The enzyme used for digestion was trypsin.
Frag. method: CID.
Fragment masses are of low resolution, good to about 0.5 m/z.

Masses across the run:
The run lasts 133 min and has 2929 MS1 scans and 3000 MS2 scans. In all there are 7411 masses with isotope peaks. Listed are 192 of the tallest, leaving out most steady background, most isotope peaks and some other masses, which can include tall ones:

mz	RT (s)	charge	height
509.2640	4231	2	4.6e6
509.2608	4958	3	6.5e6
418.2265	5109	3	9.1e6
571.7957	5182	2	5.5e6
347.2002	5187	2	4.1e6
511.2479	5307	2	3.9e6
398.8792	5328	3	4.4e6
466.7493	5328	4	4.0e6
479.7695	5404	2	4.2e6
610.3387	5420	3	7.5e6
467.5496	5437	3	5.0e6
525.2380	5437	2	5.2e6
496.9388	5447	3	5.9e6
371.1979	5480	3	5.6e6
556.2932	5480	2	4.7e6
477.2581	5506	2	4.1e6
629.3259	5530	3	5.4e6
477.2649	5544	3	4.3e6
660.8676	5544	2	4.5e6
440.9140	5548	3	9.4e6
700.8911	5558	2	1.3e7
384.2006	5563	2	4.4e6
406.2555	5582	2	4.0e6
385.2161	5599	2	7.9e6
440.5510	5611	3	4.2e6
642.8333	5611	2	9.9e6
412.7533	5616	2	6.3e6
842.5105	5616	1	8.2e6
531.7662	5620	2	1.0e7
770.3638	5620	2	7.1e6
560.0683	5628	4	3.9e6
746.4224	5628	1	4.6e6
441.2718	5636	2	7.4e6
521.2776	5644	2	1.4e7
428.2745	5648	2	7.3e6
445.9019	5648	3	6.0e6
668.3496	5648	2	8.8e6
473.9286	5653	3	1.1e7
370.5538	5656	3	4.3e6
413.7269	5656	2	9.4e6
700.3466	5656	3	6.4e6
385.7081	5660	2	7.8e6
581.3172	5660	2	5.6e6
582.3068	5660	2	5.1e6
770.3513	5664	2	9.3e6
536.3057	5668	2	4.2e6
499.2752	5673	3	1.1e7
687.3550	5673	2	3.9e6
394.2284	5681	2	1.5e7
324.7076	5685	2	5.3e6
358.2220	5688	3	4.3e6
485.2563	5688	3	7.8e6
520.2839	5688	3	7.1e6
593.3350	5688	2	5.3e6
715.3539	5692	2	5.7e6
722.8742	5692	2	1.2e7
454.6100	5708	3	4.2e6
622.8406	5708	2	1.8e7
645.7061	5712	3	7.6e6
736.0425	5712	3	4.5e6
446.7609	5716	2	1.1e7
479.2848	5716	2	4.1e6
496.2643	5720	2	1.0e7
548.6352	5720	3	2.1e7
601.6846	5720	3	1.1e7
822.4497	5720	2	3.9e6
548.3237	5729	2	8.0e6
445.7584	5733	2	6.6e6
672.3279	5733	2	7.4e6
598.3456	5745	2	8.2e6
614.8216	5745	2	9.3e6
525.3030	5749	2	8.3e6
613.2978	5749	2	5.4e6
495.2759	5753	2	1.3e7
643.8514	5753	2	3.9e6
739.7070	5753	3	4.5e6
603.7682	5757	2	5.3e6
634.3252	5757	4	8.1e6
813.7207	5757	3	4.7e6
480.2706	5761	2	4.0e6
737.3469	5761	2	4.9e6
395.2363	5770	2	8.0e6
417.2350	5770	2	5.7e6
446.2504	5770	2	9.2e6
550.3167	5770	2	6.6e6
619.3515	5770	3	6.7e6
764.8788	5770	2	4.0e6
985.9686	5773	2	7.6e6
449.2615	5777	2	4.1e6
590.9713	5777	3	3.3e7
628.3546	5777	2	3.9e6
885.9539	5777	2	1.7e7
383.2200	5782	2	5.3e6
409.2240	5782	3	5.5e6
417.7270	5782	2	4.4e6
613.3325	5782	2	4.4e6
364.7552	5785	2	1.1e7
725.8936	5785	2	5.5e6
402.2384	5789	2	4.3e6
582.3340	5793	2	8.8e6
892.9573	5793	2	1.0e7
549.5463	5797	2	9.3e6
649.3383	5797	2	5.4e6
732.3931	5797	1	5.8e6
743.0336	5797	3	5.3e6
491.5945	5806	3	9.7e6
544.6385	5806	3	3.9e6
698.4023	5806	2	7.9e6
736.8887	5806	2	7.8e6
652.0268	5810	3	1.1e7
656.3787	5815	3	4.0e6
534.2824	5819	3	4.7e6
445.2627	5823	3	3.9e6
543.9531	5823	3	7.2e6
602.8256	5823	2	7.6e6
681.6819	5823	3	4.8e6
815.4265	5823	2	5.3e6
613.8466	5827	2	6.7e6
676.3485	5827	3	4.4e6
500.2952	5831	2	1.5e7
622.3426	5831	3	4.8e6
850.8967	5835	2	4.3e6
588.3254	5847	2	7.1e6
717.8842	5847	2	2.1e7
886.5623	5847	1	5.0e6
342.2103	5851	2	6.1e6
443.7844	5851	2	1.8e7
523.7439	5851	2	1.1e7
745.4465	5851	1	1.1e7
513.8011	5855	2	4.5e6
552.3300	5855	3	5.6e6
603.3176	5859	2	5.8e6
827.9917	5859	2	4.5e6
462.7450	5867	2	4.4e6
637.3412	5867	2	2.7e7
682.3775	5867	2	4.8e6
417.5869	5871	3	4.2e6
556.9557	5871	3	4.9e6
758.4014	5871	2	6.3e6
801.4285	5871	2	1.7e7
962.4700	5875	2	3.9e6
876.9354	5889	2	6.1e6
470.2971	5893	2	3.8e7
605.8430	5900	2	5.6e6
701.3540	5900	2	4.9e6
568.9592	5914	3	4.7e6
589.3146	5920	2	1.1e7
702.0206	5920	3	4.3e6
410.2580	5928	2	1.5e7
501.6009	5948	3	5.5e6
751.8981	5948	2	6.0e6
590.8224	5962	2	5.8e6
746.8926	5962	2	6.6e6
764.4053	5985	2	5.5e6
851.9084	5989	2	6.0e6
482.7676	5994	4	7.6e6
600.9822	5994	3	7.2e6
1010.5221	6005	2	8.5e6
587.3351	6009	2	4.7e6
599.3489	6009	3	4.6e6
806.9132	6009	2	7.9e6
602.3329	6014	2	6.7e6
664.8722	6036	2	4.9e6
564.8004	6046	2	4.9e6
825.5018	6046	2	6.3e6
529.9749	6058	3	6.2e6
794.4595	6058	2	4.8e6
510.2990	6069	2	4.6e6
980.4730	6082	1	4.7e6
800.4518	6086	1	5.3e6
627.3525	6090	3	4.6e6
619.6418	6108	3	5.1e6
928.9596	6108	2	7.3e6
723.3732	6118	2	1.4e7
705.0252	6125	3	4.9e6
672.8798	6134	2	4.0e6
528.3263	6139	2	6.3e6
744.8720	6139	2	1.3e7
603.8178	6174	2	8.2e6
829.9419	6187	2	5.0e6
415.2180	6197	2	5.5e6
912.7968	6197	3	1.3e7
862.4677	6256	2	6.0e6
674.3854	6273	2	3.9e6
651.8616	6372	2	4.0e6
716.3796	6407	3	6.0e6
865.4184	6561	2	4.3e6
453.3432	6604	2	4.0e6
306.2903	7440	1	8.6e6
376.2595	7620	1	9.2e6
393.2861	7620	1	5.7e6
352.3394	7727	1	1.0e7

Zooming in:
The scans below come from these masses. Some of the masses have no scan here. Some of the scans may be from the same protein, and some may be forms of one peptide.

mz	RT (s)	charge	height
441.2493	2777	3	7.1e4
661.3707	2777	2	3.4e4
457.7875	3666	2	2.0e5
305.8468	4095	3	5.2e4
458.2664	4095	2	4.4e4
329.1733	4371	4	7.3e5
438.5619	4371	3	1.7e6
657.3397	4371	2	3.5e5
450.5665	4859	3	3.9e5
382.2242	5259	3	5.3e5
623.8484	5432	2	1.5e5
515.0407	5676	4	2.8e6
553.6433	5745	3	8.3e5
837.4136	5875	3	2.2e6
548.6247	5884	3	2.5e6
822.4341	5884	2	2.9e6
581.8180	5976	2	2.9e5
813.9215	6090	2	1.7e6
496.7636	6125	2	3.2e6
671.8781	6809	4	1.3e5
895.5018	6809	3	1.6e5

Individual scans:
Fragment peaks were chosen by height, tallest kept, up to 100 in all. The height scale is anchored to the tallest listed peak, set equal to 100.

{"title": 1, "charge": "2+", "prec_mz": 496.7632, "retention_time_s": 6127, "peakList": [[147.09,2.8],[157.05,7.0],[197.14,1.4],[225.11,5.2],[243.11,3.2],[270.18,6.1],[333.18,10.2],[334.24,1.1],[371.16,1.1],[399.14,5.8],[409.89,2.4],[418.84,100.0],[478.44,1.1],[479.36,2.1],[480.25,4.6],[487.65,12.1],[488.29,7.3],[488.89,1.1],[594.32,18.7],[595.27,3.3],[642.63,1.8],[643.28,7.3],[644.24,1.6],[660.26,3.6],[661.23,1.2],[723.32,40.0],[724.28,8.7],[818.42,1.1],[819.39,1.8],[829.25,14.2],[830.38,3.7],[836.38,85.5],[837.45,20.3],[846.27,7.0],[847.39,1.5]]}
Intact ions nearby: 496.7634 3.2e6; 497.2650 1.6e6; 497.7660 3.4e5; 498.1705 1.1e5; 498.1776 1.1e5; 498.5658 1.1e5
Putative IDs:
1. GVLENFWK (99%)
Fragment assignments: 147.09 -> y1, 157.05 -> b2, 270.18 -> b3, 333.18 -> y2, 399.14 -> b4, 409.89 -> y6-18^2, 418.84 -> y6^2, 480.25 -> y3, 487.65 -> precursor-18^2, 594.32 -> y4, 595.27 -> y4 13C, 643.28 -> b6-17, 644.24 -> b6-17 13C, 660.26 -> b6, 661.23 -> b6 13C, 723.32 -> y5, 724.28 -> y5 13C, 829.25 -> b7-17, 830.38 -> b7-17 13C, 836.38 -> y6, 837.45 -> y6 13C, 846.27 -> b7, 847.39 -> b7 13C

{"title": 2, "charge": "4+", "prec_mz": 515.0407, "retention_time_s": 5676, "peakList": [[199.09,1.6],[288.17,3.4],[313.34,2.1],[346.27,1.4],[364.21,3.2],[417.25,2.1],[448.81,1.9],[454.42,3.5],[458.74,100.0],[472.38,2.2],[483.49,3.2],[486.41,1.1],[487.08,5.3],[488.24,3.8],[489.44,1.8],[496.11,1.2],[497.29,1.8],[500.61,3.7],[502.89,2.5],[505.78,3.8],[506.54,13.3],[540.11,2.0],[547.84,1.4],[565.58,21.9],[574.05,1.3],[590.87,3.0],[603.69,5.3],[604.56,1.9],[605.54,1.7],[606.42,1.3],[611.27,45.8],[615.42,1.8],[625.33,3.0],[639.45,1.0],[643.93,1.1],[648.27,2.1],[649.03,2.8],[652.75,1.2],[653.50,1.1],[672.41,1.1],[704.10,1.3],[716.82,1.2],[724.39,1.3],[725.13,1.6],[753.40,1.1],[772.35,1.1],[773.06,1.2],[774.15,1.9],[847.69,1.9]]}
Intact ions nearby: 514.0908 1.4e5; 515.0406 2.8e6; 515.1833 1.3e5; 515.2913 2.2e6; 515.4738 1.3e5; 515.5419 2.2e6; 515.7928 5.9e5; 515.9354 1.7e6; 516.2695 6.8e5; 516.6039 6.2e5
Putative IDs:
1. LIHFVPRDNIVQHAELR (99%)
Fragment assignments: 288.17 -> y2, 313.34 -> y5^2, 364.21 -> b3, 417.25 -> y3, 565.58 -> y14^3, 611.27 -> y15^3, 625.33 -> y5

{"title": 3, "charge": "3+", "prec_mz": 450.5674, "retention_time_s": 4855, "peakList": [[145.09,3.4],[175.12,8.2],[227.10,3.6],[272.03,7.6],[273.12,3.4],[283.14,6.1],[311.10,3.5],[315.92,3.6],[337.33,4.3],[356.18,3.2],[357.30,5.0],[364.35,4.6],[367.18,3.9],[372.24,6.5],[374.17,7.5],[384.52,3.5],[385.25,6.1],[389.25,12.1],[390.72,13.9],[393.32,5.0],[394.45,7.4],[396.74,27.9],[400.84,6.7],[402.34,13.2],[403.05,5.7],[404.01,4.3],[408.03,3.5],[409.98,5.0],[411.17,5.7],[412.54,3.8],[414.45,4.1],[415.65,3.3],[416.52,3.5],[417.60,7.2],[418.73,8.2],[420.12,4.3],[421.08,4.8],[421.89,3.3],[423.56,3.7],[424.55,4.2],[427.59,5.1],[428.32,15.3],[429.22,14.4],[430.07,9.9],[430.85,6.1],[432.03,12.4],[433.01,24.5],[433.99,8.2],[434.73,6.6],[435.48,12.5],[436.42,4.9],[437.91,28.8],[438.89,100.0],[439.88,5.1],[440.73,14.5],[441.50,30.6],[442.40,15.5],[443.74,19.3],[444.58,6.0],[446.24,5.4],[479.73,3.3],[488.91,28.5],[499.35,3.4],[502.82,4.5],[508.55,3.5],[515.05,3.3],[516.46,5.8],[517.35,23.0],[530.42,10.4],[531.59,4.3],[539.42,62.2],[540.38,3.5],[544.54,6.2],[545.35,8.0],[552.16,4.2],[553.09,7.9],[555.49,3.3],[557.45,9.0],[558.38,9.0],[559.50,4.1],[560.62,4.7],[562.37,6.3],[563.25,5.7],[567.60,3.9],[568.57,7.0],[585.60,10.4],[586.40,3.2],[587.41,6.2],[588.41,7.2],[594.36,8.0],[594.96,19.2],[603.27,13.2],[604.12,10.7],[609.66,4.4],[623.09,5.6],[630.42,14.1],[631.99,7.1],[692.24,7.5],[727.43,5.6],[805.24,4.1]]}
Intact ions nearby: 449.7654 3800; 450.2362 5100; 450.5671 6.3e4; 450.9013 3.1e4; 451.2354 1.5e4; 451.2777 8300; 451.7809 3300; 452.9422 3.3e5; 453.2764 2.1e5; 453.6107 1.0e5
Putative IDs:
1. SGQTGMDKVGTLR (99%)
Fragment assignments: 145.09 -> b2, 175.12 -> y1, 374.17 -> b4, 389.25 -> y3, 428.32 -> y4-18, 443.74 -> b9-18^2, 446.24 -> y4, 488.91 -> y9^2, 530.42 -> y10-18^2, 539.42 -> y10^2, 545.35 -> y5, 562.37 -> b6, 603.27 -> y11^2

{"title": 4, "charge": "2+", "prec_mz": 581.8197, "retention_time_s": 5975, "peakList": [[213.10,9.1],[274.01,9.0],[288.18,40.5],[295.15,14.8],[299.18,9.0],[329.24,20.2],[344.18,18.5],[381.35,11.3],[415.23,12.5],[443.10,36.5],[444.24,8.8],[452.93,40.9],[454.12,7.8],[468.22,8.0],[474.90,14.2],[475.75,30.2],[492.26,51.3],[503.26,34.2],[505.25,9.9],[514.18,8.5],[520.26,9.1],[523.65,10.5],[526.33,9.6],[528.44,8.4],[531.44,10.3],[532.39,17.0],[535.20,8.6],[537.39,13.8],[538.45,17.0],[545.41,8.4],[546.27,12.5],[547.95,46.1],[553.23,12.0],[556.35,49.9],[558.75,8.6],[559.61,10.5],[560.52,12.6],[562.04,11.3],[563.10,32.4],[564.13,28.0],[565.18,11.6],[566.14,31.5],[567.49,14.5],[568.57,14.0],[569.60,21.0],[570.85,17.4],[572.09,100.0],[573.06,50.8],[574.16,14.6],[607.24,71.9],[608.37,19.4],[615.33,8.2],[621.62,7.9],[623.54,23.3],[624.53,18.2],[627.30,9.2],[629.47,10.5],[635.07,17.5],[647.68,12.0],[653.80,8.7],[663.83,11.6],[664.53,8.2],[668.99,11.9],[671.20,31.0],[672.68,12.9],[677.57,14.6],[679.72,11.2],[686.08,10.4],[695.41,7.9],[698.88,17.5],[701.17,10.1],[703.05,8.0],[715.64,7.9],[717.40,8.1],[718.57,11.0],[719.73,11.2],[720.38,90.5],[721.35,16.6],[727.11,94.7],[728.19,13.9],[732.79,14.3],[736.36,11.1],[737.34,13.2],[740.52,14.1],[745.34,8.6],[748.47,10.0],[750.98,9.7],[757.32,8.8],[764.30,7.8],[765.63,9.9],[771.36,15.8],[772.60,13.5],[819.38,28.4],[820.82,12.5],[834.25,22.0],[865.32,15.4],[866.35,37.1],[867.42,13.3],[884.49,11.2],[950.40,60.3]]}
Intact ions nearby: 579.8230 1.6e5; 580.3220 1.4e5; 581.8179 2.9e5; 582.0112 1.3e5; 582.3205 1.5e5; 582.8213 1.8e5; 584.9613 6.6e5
Putative IDs:
1. VIMVIDYPGR (99%)
Fragment assignments: 213.10 -> b2, 329.24 -> y3, 344.18 -> b3, 415.23 -> a4, 443.10 -> b4, 444.24 -> b4 13C, 475.75 -> y8^2, 492.26 -> y4, 556.35 -> b5, 607.24 -> y5, 608.37 -> y5 13C, 671.20 -> b6, 720.38 -> y6, 721.35 -> y6 13C, 819.38 -> y7, 950.40 -> y8

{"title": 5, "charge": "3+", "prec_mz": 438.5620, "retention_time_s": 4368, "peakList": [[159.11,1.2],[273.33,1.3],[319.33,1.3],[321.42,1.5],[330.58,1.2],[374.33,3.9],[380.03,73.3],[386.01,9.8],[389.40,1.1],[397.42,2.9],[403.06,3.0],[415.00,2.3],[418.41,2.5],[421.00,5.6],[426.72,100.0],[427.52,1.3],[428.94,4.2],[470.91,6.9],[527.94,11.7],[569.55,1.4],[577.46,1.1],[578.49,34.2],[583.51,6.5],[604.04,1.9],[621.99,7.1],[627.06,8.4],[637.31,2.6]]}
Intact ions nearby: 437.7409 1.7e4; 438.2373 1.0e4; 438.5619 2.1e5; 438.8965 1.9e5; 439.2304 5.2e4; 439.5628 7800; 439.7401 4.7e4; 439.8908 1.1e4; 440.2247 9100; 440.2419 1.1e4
Putative IDs:
1. ASTNFRPLHDR (99%)
Fragment assignments: 374.33 -> b4, 386.01 -> y9^3, 397.42 -> y6^2, 415.00 -> y10^3, 470.91 -> y7^2, 527.94 -> y8^2, 578.49 -> y9^2, 621.99 -> y10^2, 637.31 -> y5

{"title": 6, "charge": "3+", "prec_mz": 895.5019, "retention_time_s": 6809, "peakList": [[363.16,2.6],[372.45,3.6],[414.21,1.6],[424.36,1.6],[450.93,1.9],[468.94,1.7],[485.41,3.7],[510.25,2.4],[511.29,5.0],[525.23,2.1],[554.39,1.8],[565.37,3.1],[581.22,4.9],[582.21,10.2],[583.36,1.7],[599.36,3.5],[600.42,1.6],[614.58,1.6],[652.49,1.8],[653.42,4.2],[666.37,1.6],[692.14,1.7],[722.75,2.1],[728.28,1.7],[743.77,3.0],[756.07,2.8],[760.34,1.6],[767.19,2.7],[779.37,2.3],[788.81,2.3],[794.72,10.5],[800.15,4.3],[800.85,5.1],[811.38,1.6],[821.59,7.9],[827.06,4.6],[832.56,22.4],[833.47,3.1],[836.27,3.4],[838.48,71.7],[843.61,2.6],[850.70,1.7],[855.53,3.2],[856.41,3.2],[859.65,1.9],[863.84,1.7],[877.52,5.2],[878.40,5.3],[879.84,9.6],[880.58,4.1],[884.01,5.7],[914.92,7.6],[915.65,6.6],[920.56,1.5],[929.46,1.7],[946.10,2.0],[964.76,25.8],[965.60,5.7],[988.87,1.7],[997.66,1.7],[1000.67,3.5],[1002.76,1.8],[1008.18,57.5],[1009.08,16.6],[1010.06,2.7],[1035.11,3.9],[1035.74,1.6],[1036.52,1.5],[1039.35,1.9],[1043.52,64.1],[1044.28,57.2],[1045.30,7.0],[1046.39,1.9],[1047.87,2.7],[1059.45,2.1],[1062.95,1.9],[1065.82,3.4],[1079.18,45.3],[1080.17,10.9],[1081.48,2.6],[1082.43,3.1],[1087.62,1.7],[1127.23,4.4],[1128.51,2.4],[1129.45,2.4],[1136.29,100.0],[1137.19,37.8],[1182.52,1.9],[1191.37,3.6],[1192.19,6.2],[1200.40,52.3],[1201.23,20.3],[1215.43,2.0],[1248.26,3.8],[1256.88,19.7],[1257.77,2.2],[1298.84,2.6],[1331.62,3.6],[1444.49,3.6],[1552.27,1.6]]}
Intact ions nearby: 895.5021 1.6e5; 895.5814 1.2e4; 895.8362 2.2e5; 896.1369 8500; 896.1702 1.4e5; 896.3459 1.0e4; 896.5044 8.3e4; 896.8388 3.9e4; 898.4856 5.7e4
Putative IDs:
1. TALQNAASVASLLITTEAMIAELPKK (99%)
Fragment assignments: 372.45 -> y3, 485.41 -> y4, 510.25 -> b5-18, 511.29 -> b5-17, 565.37 -> y10^2, 582.21 -> b6-17, 583.36 -> b6-17 13C, 599.36 -> b6, 600.42 -> b6 13C, 653.42 -> b7-17, 779.37 -> y14^2, 794.72 -> y23-18^3, 832.56 -> y24-18^3 or y24-17^3, 836.27 -> y15^2, 838.48 -> y24^3 or b9-18, 856.41 -> b9, 879.84 -> y16^2, 964.76 -> y18^2, 1008.18 -> y19^2, 1043.52 -> y20^2, 1079.18 -> y21^2, 1136.29 -> y22^2, 1200.40 -> y23^2, 1256.88 -> y24^2, 1331.62 -> y12

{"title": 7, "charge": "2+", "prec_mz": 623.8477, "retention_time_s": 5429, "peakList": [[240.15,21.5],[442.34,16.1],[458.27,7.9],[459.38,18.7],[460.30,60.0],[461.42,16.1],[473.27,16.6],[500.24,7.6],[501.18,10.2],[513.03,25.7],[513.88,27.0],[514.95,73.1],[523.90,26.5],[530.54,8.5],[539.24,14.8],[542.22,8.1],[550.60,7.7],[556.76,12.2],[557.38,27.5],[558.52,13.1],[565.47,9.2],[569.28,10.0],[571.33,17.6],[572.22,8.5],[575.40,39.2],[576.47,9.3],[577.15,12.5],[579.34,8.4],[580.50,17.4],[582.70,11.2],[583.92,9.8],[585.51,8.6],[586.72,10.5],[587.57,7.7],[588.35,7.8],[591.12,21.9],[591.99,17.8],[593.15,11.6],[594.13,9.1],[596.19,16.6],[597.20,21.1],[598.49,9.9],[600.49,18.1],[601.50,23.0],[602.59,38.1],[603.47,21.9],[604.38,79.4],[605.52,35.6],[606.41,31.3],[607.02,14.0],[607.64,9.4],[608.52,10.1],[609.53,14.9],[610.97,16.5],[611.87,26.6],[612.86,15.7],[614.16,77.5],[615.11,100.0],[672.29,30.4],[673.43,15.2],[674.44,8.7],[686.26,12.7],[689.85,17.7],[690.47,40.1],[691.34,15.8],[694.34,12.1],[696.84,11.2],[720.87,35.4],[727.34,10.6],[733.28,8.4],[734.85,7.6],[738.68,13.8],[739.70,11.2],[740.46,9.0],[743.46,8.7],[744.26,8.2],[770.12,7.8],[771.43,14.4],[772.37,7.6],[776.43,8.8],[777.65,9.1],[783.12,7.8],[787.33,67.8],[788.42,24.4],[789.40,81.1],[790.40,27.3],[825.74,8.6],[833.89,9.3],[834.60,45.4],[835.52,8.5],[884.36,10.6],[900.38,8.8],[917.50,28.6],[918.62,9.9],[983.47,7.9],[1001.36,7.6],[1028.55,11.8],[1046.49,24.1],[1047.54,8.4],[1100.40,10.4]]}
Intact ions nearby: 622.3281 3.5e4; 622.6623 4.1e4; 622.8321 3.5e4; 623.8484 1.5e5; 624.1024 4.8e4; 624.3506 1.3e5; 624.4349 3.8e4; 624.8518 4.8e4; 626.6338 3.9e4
Putative IDs:
1. SIEKVDDLTVK (99%)
Fragment assignments: 458.27 -> b4, 459.38 -> y8^2, 460.30 -> y4, 461.42 -> y4 13C, 523.90 -> y9^2, 539.24 -> b5-18, 557.38 -> b5, 558.52 -> b5 13C, 575.40 -> y5, 576.47 -> y5 13C, 580.50 -> y10^2, 615.11 -> precursor-18^2, 672.29 -> b6, 673.43 -> b6 13C, 690.47 -> y6, 691.34 -> y6 13C, 771.43 -> y7-18, 787.33 -> b7, 788.42 -> b7 13C, 789.40 -> y7, 790.40 -> y7 13C, 900.38 -> b8, 917.50 -> y8, 918.62 -> y8 13C, 983.47 -> b9-18, 1001.36 -> b9, 1028.55 -> y9-18, 1046.49 -> y9, 1047.54 -> y9 13C

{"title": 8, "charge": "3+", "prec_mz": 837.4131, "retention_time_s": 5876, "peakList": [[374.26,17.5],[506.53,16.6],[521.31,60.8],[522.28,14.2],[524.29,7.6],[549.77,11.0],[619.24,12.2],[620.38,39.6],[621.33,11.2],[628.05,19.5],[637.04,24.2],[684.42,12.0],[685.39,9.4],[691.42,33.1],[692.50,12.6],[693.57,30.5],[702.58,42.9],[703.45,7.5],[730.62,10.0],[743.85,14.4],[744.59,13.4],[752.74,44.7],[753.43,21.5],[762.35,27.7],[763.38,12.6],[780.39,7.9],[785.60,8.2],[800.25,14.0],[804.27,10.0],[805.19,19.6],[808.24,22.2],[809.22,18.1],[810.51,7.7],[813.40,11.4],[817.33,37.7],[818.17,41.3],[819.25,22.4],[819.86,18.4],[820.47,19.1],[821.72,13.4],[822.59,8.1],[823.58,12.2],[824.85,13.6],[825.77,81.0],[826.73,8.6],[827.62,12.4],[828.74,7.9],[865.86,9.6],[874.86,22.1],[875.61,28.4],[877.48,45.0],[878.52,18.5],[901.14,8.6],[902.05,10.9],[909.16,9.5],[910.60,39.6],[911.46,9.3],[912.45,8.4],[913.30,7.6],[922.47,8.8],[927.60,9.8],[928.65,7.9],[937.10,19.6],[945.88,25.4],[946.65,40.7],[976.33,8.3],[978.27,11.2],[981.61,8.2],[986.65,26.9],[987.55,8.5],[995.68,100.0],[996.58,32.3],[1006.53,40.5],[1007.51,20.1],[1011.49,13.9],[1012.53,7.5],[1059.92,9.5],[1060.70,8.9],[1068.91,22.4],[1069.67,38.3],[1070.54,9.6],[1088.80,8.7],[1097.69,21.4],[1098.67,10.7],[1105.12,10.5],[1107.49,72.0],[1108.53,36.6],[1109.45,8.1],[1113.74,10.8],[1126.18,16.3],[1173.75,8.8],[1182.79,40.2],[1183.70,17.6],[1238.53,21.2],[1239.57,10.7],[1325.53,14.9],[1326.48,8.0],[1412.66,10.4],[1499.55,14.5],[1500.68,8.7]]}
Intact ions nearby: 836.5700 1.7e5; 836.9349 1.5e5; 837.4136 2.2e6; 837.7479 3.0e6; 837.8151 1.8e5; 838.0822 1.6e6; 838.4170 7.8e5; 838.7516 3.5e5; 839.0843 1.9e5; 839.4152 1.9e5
Putative IDs:
1. HFKEPSSVVSSSMTEDAAVFGGLK (99%)
Fragment assignments: 374.26 -> y4, 521.31 -> y5, 522.28 -> y5 13C, 524.29 -> b4-18, 549.77 -> b10^2, 620.38 -> y6, 637.04 -> b12^2, 691.42 -> y7, 692.50 -> y7 13C, 693.57 -> b13-18^2, 702.58 -> b13^2, 752.74 -> b14^2, 762.35 -> y8, 763.38 -> y8 13C, 813.40 -> b7, 817.33 -> b15^2, 874.86 -> b16^2, 877.48 -> y9, 878.52 -> y9 13C, 910.60 -> b17^2, 945.88 -> b18^2, 986.65 -> b19-18^2, 995.68 -> b19^2, 1006.53 -> y10, 1007.51 -> y10 13C, 1011.49 -> b9, 1012.53 -> b9 13C, 1068.91 -> b20^2, 1097.69 -> b21^2, 1107.49 -> y11, 1108.53 -> y11 13C, 1113.74 -> y22^2, 1126.18 -> b22^2, 1173.75 -> b23-18^2, 1182.79 -> b23^2, 1238.53 -> y12, 1239.57 -> y12 13C, 1412.66 -> y14

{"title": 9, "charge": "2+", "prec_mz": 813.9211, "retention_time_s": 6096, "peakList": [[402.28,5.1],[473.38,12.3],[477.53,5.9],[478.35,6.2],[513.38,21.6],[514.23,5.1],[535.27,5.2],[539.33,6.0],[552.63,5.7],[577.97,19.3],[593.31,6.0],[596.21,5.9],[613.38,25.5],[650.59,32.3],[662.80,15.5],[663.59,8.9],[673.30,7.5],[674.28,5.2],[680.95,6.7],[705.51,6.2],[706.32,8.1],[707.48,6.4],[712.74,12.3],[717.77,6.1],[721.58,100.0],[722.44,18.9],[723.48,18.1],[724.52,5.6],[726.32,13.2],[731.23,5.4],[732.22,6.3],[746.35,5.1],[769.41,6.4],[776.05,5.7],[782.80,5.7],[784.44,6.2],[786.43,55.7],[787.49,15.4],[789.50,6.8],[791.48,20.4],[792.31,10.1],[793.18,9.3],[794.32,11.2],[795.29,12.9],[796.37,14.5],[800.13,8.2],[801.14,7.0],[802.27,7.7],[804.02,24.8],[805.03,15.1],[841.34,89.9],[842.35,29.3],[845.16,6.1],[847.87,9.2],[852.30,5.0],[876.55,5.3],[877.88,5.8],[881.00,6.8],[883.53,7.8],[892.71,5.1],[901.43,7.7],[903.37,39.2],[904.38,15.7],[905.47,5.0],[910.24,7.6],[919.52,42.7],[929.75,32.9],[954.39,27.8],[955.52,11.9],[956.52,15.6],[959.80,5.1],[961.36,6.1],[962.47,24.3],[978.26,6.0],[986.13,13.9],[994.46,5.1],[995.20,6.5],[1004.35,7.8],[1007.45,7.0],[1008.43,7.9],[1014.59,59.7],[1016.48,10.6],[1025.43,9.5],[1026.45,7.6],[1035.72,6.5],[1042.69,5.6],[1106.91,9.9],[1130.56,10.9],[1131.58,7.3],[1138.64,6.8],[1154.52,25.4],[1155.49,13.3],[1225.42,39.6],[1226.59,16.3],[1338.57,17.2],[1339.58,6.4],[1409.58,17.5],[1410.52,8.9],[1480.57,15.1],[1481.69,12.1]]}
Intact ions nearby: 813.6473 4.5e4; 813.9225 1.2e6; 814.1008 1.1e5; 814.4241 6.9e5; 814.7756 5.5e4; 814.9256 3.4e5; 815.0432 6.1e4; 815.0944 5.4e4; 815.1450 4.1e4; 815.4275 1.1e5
Putative IDs:
1. [Gln->pyro-Glu]-QTDRELDLAEALAAK (99%)
Fragment assignments: 402.28 -> y4, 473.38 -> y5, 513.38 -> b9^2, 577.97 -> b10^2, 596.21 -> b5-17, 613.38 -> b11^2 or b5, 650.59 -> y12^2, 673.30 -> y7, 726.32 -> b6, 769.41 -> y8-17, 786.43 -> y8, 787.49 -> y8 13C, 841.34 -> b7, 842.35 -> b7 13C, 883.53 -> y9-18, 901.43 -> y9, 954.39 -> b8, 955.52 -> b8 13C, 1007.45 -> b9-18, 1008.43 -> b9-17, 1014.59 -> y10, 1025.43 -> b9, 1026.45 -> b9 13C, 1154.52 -> b10, 1155.49 -> b10 13C, 1225.42 -> b11, 1226.59 -> b11 13C, 1338.57 -> b12, 1339.58 -> b12 13C, 1409.58 -> b13, 1410.52 -> b13 13C, 1480.57 -> b14, 1481.69 -> b14 13C

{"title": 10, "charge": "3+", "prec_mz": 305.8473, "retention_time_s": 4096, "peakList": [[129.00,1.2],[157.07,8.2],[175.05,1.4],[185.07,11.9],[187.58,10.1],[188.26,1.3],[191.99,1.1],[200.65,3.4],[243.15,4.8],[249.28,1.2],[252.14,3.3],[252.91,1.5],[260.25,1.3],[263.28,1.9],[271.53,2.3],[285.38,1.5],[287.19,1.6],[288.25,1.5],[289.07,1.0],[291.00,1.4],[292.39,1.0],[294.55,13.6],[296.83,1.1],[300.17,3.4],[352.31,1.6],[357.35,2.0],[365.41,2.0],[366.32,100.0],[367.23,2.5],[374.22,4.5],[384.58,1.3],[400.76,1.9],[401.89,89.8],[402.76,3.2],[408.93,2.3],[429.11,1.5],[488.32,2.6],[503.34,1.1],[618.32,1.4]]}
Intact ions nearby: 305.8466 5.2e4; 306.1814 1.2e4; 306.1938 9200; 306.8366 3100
Putative IDs:
1. IAIDEAKR (99%)
Fragment assignments: 157.07 -> a2 or y1-18, 185.07 -> b2, 187.58 -> y3^2, 243.15 -> y4-18^2, 252.14 -> y4^2, 271.53 -> b5^2, 300.17 -> precursor-18^3, 366.32 -> y6^2, 374.22 -> y3, 401.89 -> y7^2

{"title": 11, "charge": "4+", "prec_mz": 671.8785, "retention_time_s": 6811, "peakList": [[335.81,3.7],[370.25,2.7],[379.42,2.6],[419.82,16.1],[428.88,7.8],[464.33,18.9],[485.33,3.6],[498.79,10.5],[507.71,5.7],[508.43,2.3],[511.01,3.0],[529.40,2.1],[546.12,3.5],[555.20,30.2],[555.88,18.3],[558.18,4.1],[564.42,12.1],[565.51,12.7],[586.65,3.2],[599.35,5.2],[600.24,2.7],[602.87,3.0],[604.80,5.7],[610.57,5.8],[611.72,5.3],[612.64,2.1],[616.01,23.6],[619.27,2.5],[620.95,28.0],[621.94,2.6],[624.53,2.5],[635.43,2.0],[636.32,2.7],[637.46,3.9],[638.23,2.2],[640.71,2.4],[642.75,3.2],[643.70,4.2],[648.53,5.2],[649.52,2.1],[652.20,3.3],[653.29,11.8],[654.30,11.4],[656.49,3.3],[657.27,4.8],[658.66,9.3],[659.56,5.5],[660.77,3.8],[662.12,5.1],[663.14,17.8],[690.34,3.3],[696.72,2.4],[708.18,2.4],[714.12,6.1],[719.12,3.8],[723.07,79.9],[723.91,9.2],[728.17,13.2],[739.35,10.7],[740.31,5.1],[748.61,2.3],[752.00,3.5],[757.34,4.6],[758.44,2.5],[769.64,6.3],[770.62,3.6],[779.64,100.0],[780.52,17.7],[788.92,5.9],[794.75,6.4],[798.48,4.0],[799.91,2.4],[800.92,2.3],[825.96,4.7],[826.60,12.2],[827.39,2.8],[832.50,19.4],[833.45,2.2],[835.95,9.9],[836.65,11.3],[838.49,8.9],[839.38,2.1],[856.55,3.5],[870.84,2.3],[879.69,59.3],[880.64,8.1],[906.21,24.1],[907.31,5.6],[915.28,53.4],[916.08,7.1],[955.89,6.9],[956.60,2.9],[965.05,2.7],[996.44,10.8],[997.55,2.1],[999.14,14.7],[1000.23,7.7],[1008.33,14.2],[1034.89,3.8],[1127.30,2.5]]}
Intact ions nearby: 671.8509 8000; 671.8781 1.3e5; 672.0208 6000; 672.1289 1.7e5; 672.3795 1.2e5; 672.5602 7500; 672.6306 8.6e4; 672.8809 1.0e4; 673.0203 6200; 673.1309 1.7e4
Same neutral mass as scan 6, in a different charge state and at about the same time. The peaks in common include scan 6's b6, b9, y4, y10^2, y14^2, y15^2, y16^2 and y19^2.
Putative IDs:
1. TALQNAASVASLLITTEAMIAELPKK (99%)
Fragment assignments: 485.33 -> y4, 564.42 -> b12^2, 565.51 -> y10^2, 599.35 -> b6, 600.24 -> b6 13C, 616.01 -> y11^2, 620.95 -> b13^2, 653.29 -> b7-17, 723.07 -> y13^2, 728.17 -> b15^2, 739.35 -> b8-18, 757.34 -> b8, 758.44 -> b8 13C, 779.64 -> y14^2, 798.48 -> y7, 835.95 -> y15^2, 838.49 -> b9-18 or y24^3, 856.55 -> b9, 879.69 -> y16^2, 906.21 -> y17-18^2, 915.28 -> y17^2, 996.44 -> b11-18, 999.14 -> y19-18^2, 1008.33 -> y19^2

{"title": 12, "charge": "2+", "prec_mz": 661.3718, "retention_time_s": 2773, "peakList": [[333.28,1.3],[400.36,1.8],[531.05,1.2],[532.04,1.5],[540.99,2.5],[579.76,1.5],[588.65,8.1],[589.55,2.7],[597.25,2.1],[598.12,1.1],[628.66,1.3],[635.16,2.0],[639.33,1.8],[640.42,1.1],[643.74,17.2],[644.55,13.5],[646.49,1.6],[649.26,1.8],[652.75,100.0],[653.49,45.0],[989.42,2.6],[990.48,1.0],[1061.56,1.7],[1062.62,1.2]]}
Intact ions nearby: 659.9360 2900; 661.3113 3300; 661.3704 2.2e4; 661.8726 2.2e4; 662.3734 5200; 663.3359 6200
Putative IDs:
1. QIGQSGHTIRPK (90%)
Fragment assignments: 540.99 -> y10^2, 588.65 -> b11^2 or y11-18^2, 652.75 -> precursor-18^2

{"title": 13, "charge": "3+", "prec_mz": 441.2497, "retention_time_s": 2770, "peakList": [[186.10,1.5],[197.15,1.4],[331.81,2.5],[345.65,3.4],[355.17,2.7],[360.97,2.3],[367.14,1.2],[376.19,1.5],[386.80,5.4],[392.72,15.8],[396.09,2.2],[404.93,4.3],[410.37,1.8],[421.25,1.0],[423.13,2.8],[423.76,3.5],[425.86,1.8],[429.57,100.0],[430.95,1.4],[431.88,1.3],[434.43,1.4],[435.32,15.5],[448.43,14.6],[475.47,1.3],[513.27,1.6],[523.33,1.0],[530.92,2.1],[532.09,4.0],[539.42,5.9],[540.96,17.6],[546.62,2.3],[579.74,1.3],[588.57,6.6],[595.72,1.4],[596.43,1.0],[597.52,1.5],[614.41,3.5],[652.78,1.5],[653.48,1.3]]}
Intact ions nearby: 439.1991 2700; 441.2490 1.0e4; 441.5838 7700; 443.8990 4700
Putative IDs:
1. QIGQSGHTIRPK (99%)
Fragment assignments: 392.72 -> b11^3 or y11-18^3, 404.93 -> y7^2, 435.32 -> precursor-18^3, 448.43 -> y8^2, 530.92 -> b10-18^2, 540.96 -> y10^2, 614.41 -> y5

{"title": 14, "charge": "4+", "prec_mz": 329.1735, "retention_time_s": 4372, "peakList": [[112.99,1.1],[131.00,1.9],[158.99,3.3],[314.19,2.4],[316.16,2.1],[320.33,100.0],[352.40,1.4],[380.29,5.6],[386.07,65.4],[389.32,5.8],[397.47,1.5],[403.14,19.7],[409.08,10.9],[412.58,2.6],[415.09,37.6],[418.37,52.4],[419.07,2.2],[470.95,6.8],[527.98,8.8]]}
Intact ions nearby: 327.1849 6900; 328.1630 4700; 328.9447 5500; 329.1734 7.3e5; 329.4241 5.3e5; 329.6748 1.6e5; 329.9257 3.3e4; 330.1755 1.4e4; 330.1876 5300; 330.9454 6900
Same neutral mass as scan 5, at another charge and at about the same time. The peaks in common include scan 5's y7^2, y8^2, y9^3 and y10^3.
Putative IDs:
1. ASTNFRPLHDR (99%)
Fragment assignments: 158.99 -> b2, 314.19 -> y7^3, 386.07 -> y9^3, 409.08 -> y3-18 or y10-18^3, 415.09 -> y10^3, 470.95 -> y7^2, 527.98 -> y8^2

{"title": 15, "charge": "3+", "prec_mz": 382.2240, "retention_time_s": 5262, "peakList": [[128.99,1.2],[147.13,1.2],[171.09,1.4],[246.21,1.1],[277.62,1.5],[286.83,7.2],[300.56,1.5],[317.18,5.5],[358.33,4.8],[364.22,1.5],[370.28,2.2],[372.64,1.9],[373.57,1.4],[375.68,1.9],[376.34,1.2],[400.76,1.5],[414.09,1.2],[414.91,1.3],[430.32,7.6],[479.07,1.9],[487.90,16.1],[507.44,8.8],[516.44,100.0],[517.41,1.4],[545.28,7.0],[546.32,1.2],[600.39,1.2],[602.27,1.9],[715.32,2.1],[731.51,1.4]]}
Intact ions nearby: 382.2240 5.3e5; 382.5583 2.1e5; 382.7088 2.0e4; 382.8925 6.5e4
Putative IDs:
1. IGDKSVDLAVK (99%)
Fragment assignments: 317.18 -> y3, 358.33 -> b7^2, 487.90 -> y9^2, 507.44 -> y10-18^2, 516.44 -> y10^2, 545.28 -> y5, 546.32 -> y5 13C, 715.32 -> b7

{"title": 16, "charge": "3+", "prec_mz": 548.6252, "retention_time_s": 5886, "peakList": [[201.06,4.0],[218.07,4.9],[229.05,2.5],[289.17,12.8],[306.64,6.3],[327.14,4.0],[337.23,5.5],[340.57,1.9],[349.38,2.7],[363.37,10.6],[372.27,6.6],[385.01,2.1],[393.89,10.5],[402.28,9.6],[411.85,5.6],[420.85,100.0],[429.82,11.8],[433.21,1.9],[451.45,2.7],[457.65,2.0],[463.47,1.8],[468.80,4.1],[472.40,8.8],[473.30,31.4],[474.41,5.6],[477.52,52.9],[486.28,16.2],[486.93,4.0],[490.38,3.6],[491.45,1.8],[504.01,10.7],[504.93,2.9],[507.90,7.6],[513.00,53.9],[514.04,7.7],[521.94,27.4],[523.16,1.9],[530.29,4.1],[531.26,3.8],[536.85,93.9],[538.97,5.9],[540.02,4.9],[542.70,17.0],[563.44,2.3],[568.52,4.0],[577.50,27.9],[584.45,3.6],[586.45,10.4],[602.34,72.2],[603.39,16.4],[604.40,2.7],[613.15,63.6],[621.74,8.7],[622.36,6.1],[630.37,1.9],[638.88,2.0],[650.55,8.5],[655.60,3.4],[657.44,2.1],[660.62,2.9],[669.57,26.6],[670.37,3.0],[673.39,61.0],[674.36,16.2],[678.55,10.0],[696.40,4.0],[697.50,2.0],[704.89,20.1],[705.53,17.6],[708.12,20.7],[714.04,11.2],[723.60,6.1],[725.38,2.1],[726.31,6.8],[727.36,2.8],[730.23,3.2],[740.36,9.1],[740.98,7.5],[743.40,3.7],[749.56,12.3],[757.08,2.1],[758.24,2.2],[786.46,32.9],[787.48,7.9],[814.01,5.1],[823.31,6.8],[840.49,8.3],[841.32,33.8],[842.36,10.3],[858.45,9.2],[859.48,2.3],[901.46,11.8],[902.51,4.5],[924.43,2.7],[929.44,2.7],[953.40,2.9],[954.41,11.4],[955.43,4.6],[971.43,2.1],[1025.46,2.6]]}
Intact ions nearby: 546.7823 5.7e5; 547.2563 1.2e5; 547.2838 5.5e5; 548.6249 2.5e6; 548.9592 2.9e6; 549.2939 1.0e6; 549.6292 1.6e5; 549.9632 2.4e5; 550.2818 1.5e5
Relative to scan 9, this peptide measures about 17.03 Da heavier. Shared peaks include scan 9's y4, y5, y7, y8, y9 and y12^2. Shifted by that mass, divided by the ion's charge: scan 9's b6 to 743.40, b7 to 858.45, b8 to 971.43, b9^2 to 521.94, b10^2 to 586.45.
Putative IDs:
1. QTDRELDLAEALAAK (99%)
Fragment assignments: 218.07 -> y2, 289.17 -> y3, 327.14 -> b3-18, 337.23 -> y7^2, 393.89 -> y8^2, 402.28 -> y4, 420.85 -> b7-18^2, 429.82 -> b7^2, 472.40 -> y13^3, 473.30 -> y5, 474.41 -> y5 13C, 477.52 -> b8-18^2, 486.28 -> b8^2, 507.90 -> y10^2, 513.00 -> b9-18^2, 521.94 -> b9^2, 542.70 -> precursor-18^3, 577.50 -> b10-18^2, 586.45 -> b10^2, 602.34 -> y6, 603.39 -> y6 13C, 621.74 -> b11^2, 630.37 -> b5, 650.55 -> y12^2, 669.57 -> b12-18^2, 673.39 -> y7, 674.36 -> y7 13C, 678.55 -> b12^2, 704.89 -> b13-18^2, 708.12 -> y13^2, 714.04 -> b13^2, 725.38 -> b6-18, 726.31 -> b6-17, 727.36 -> b6-17 13C, 740.36 -> b14-18^2, 743.40 -> b6, 749.56 -> b14^2 or y14-18^2, 786.46 -> y8, 787.48 -> y8 13C, 858.45 -> b7, 859.48 -> b7 13C, 901.46 -> y9, 902.51 -> y9 13C, 954.41 -> b8-17, 955.43 -> b8-17 13C, 971.43 -> b8

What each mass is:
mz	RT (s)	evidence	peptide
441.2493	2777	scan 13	QIGQSGHTIRPK
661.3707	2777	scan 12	QIGQSGHTIRPK
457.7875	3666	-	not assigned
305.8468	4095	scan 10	IAIDEAKR
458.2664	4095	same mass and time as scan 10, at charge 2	IAIDEAKR
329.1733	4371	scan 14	ASTNFRPLHDR
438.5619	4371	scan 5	ASTNFRPLHDR
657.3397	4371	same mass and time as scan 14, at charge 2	ASTNFRPLHDR
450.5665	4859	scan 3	SGQTGMDKVGTLR
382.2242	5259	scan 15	IGDKSVDLAVK
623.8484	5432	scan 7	SIEKVDDLTVK
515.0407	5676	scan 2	LIHFVPRDNIVQHAELR
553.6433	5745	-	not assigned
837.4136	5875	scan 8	HFKEPSSVVSSSMTEDAAVFGGLK
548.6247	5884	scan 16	QTDRELDLAEALAAK
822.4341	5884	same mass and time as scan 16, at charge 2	QTDRELDLAEALAAK
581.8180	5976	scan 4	VIMVIDYPGR
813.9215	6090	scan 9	[Gln->pyro-Glu]-QTDRELDLAEALAAK
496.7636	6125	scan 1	GVLENFWK
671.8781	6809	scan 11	TALQNAASVASLLITTEAMIAELPKK
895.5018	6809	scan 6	TALQNAASVASLLITTEAMIAELPKK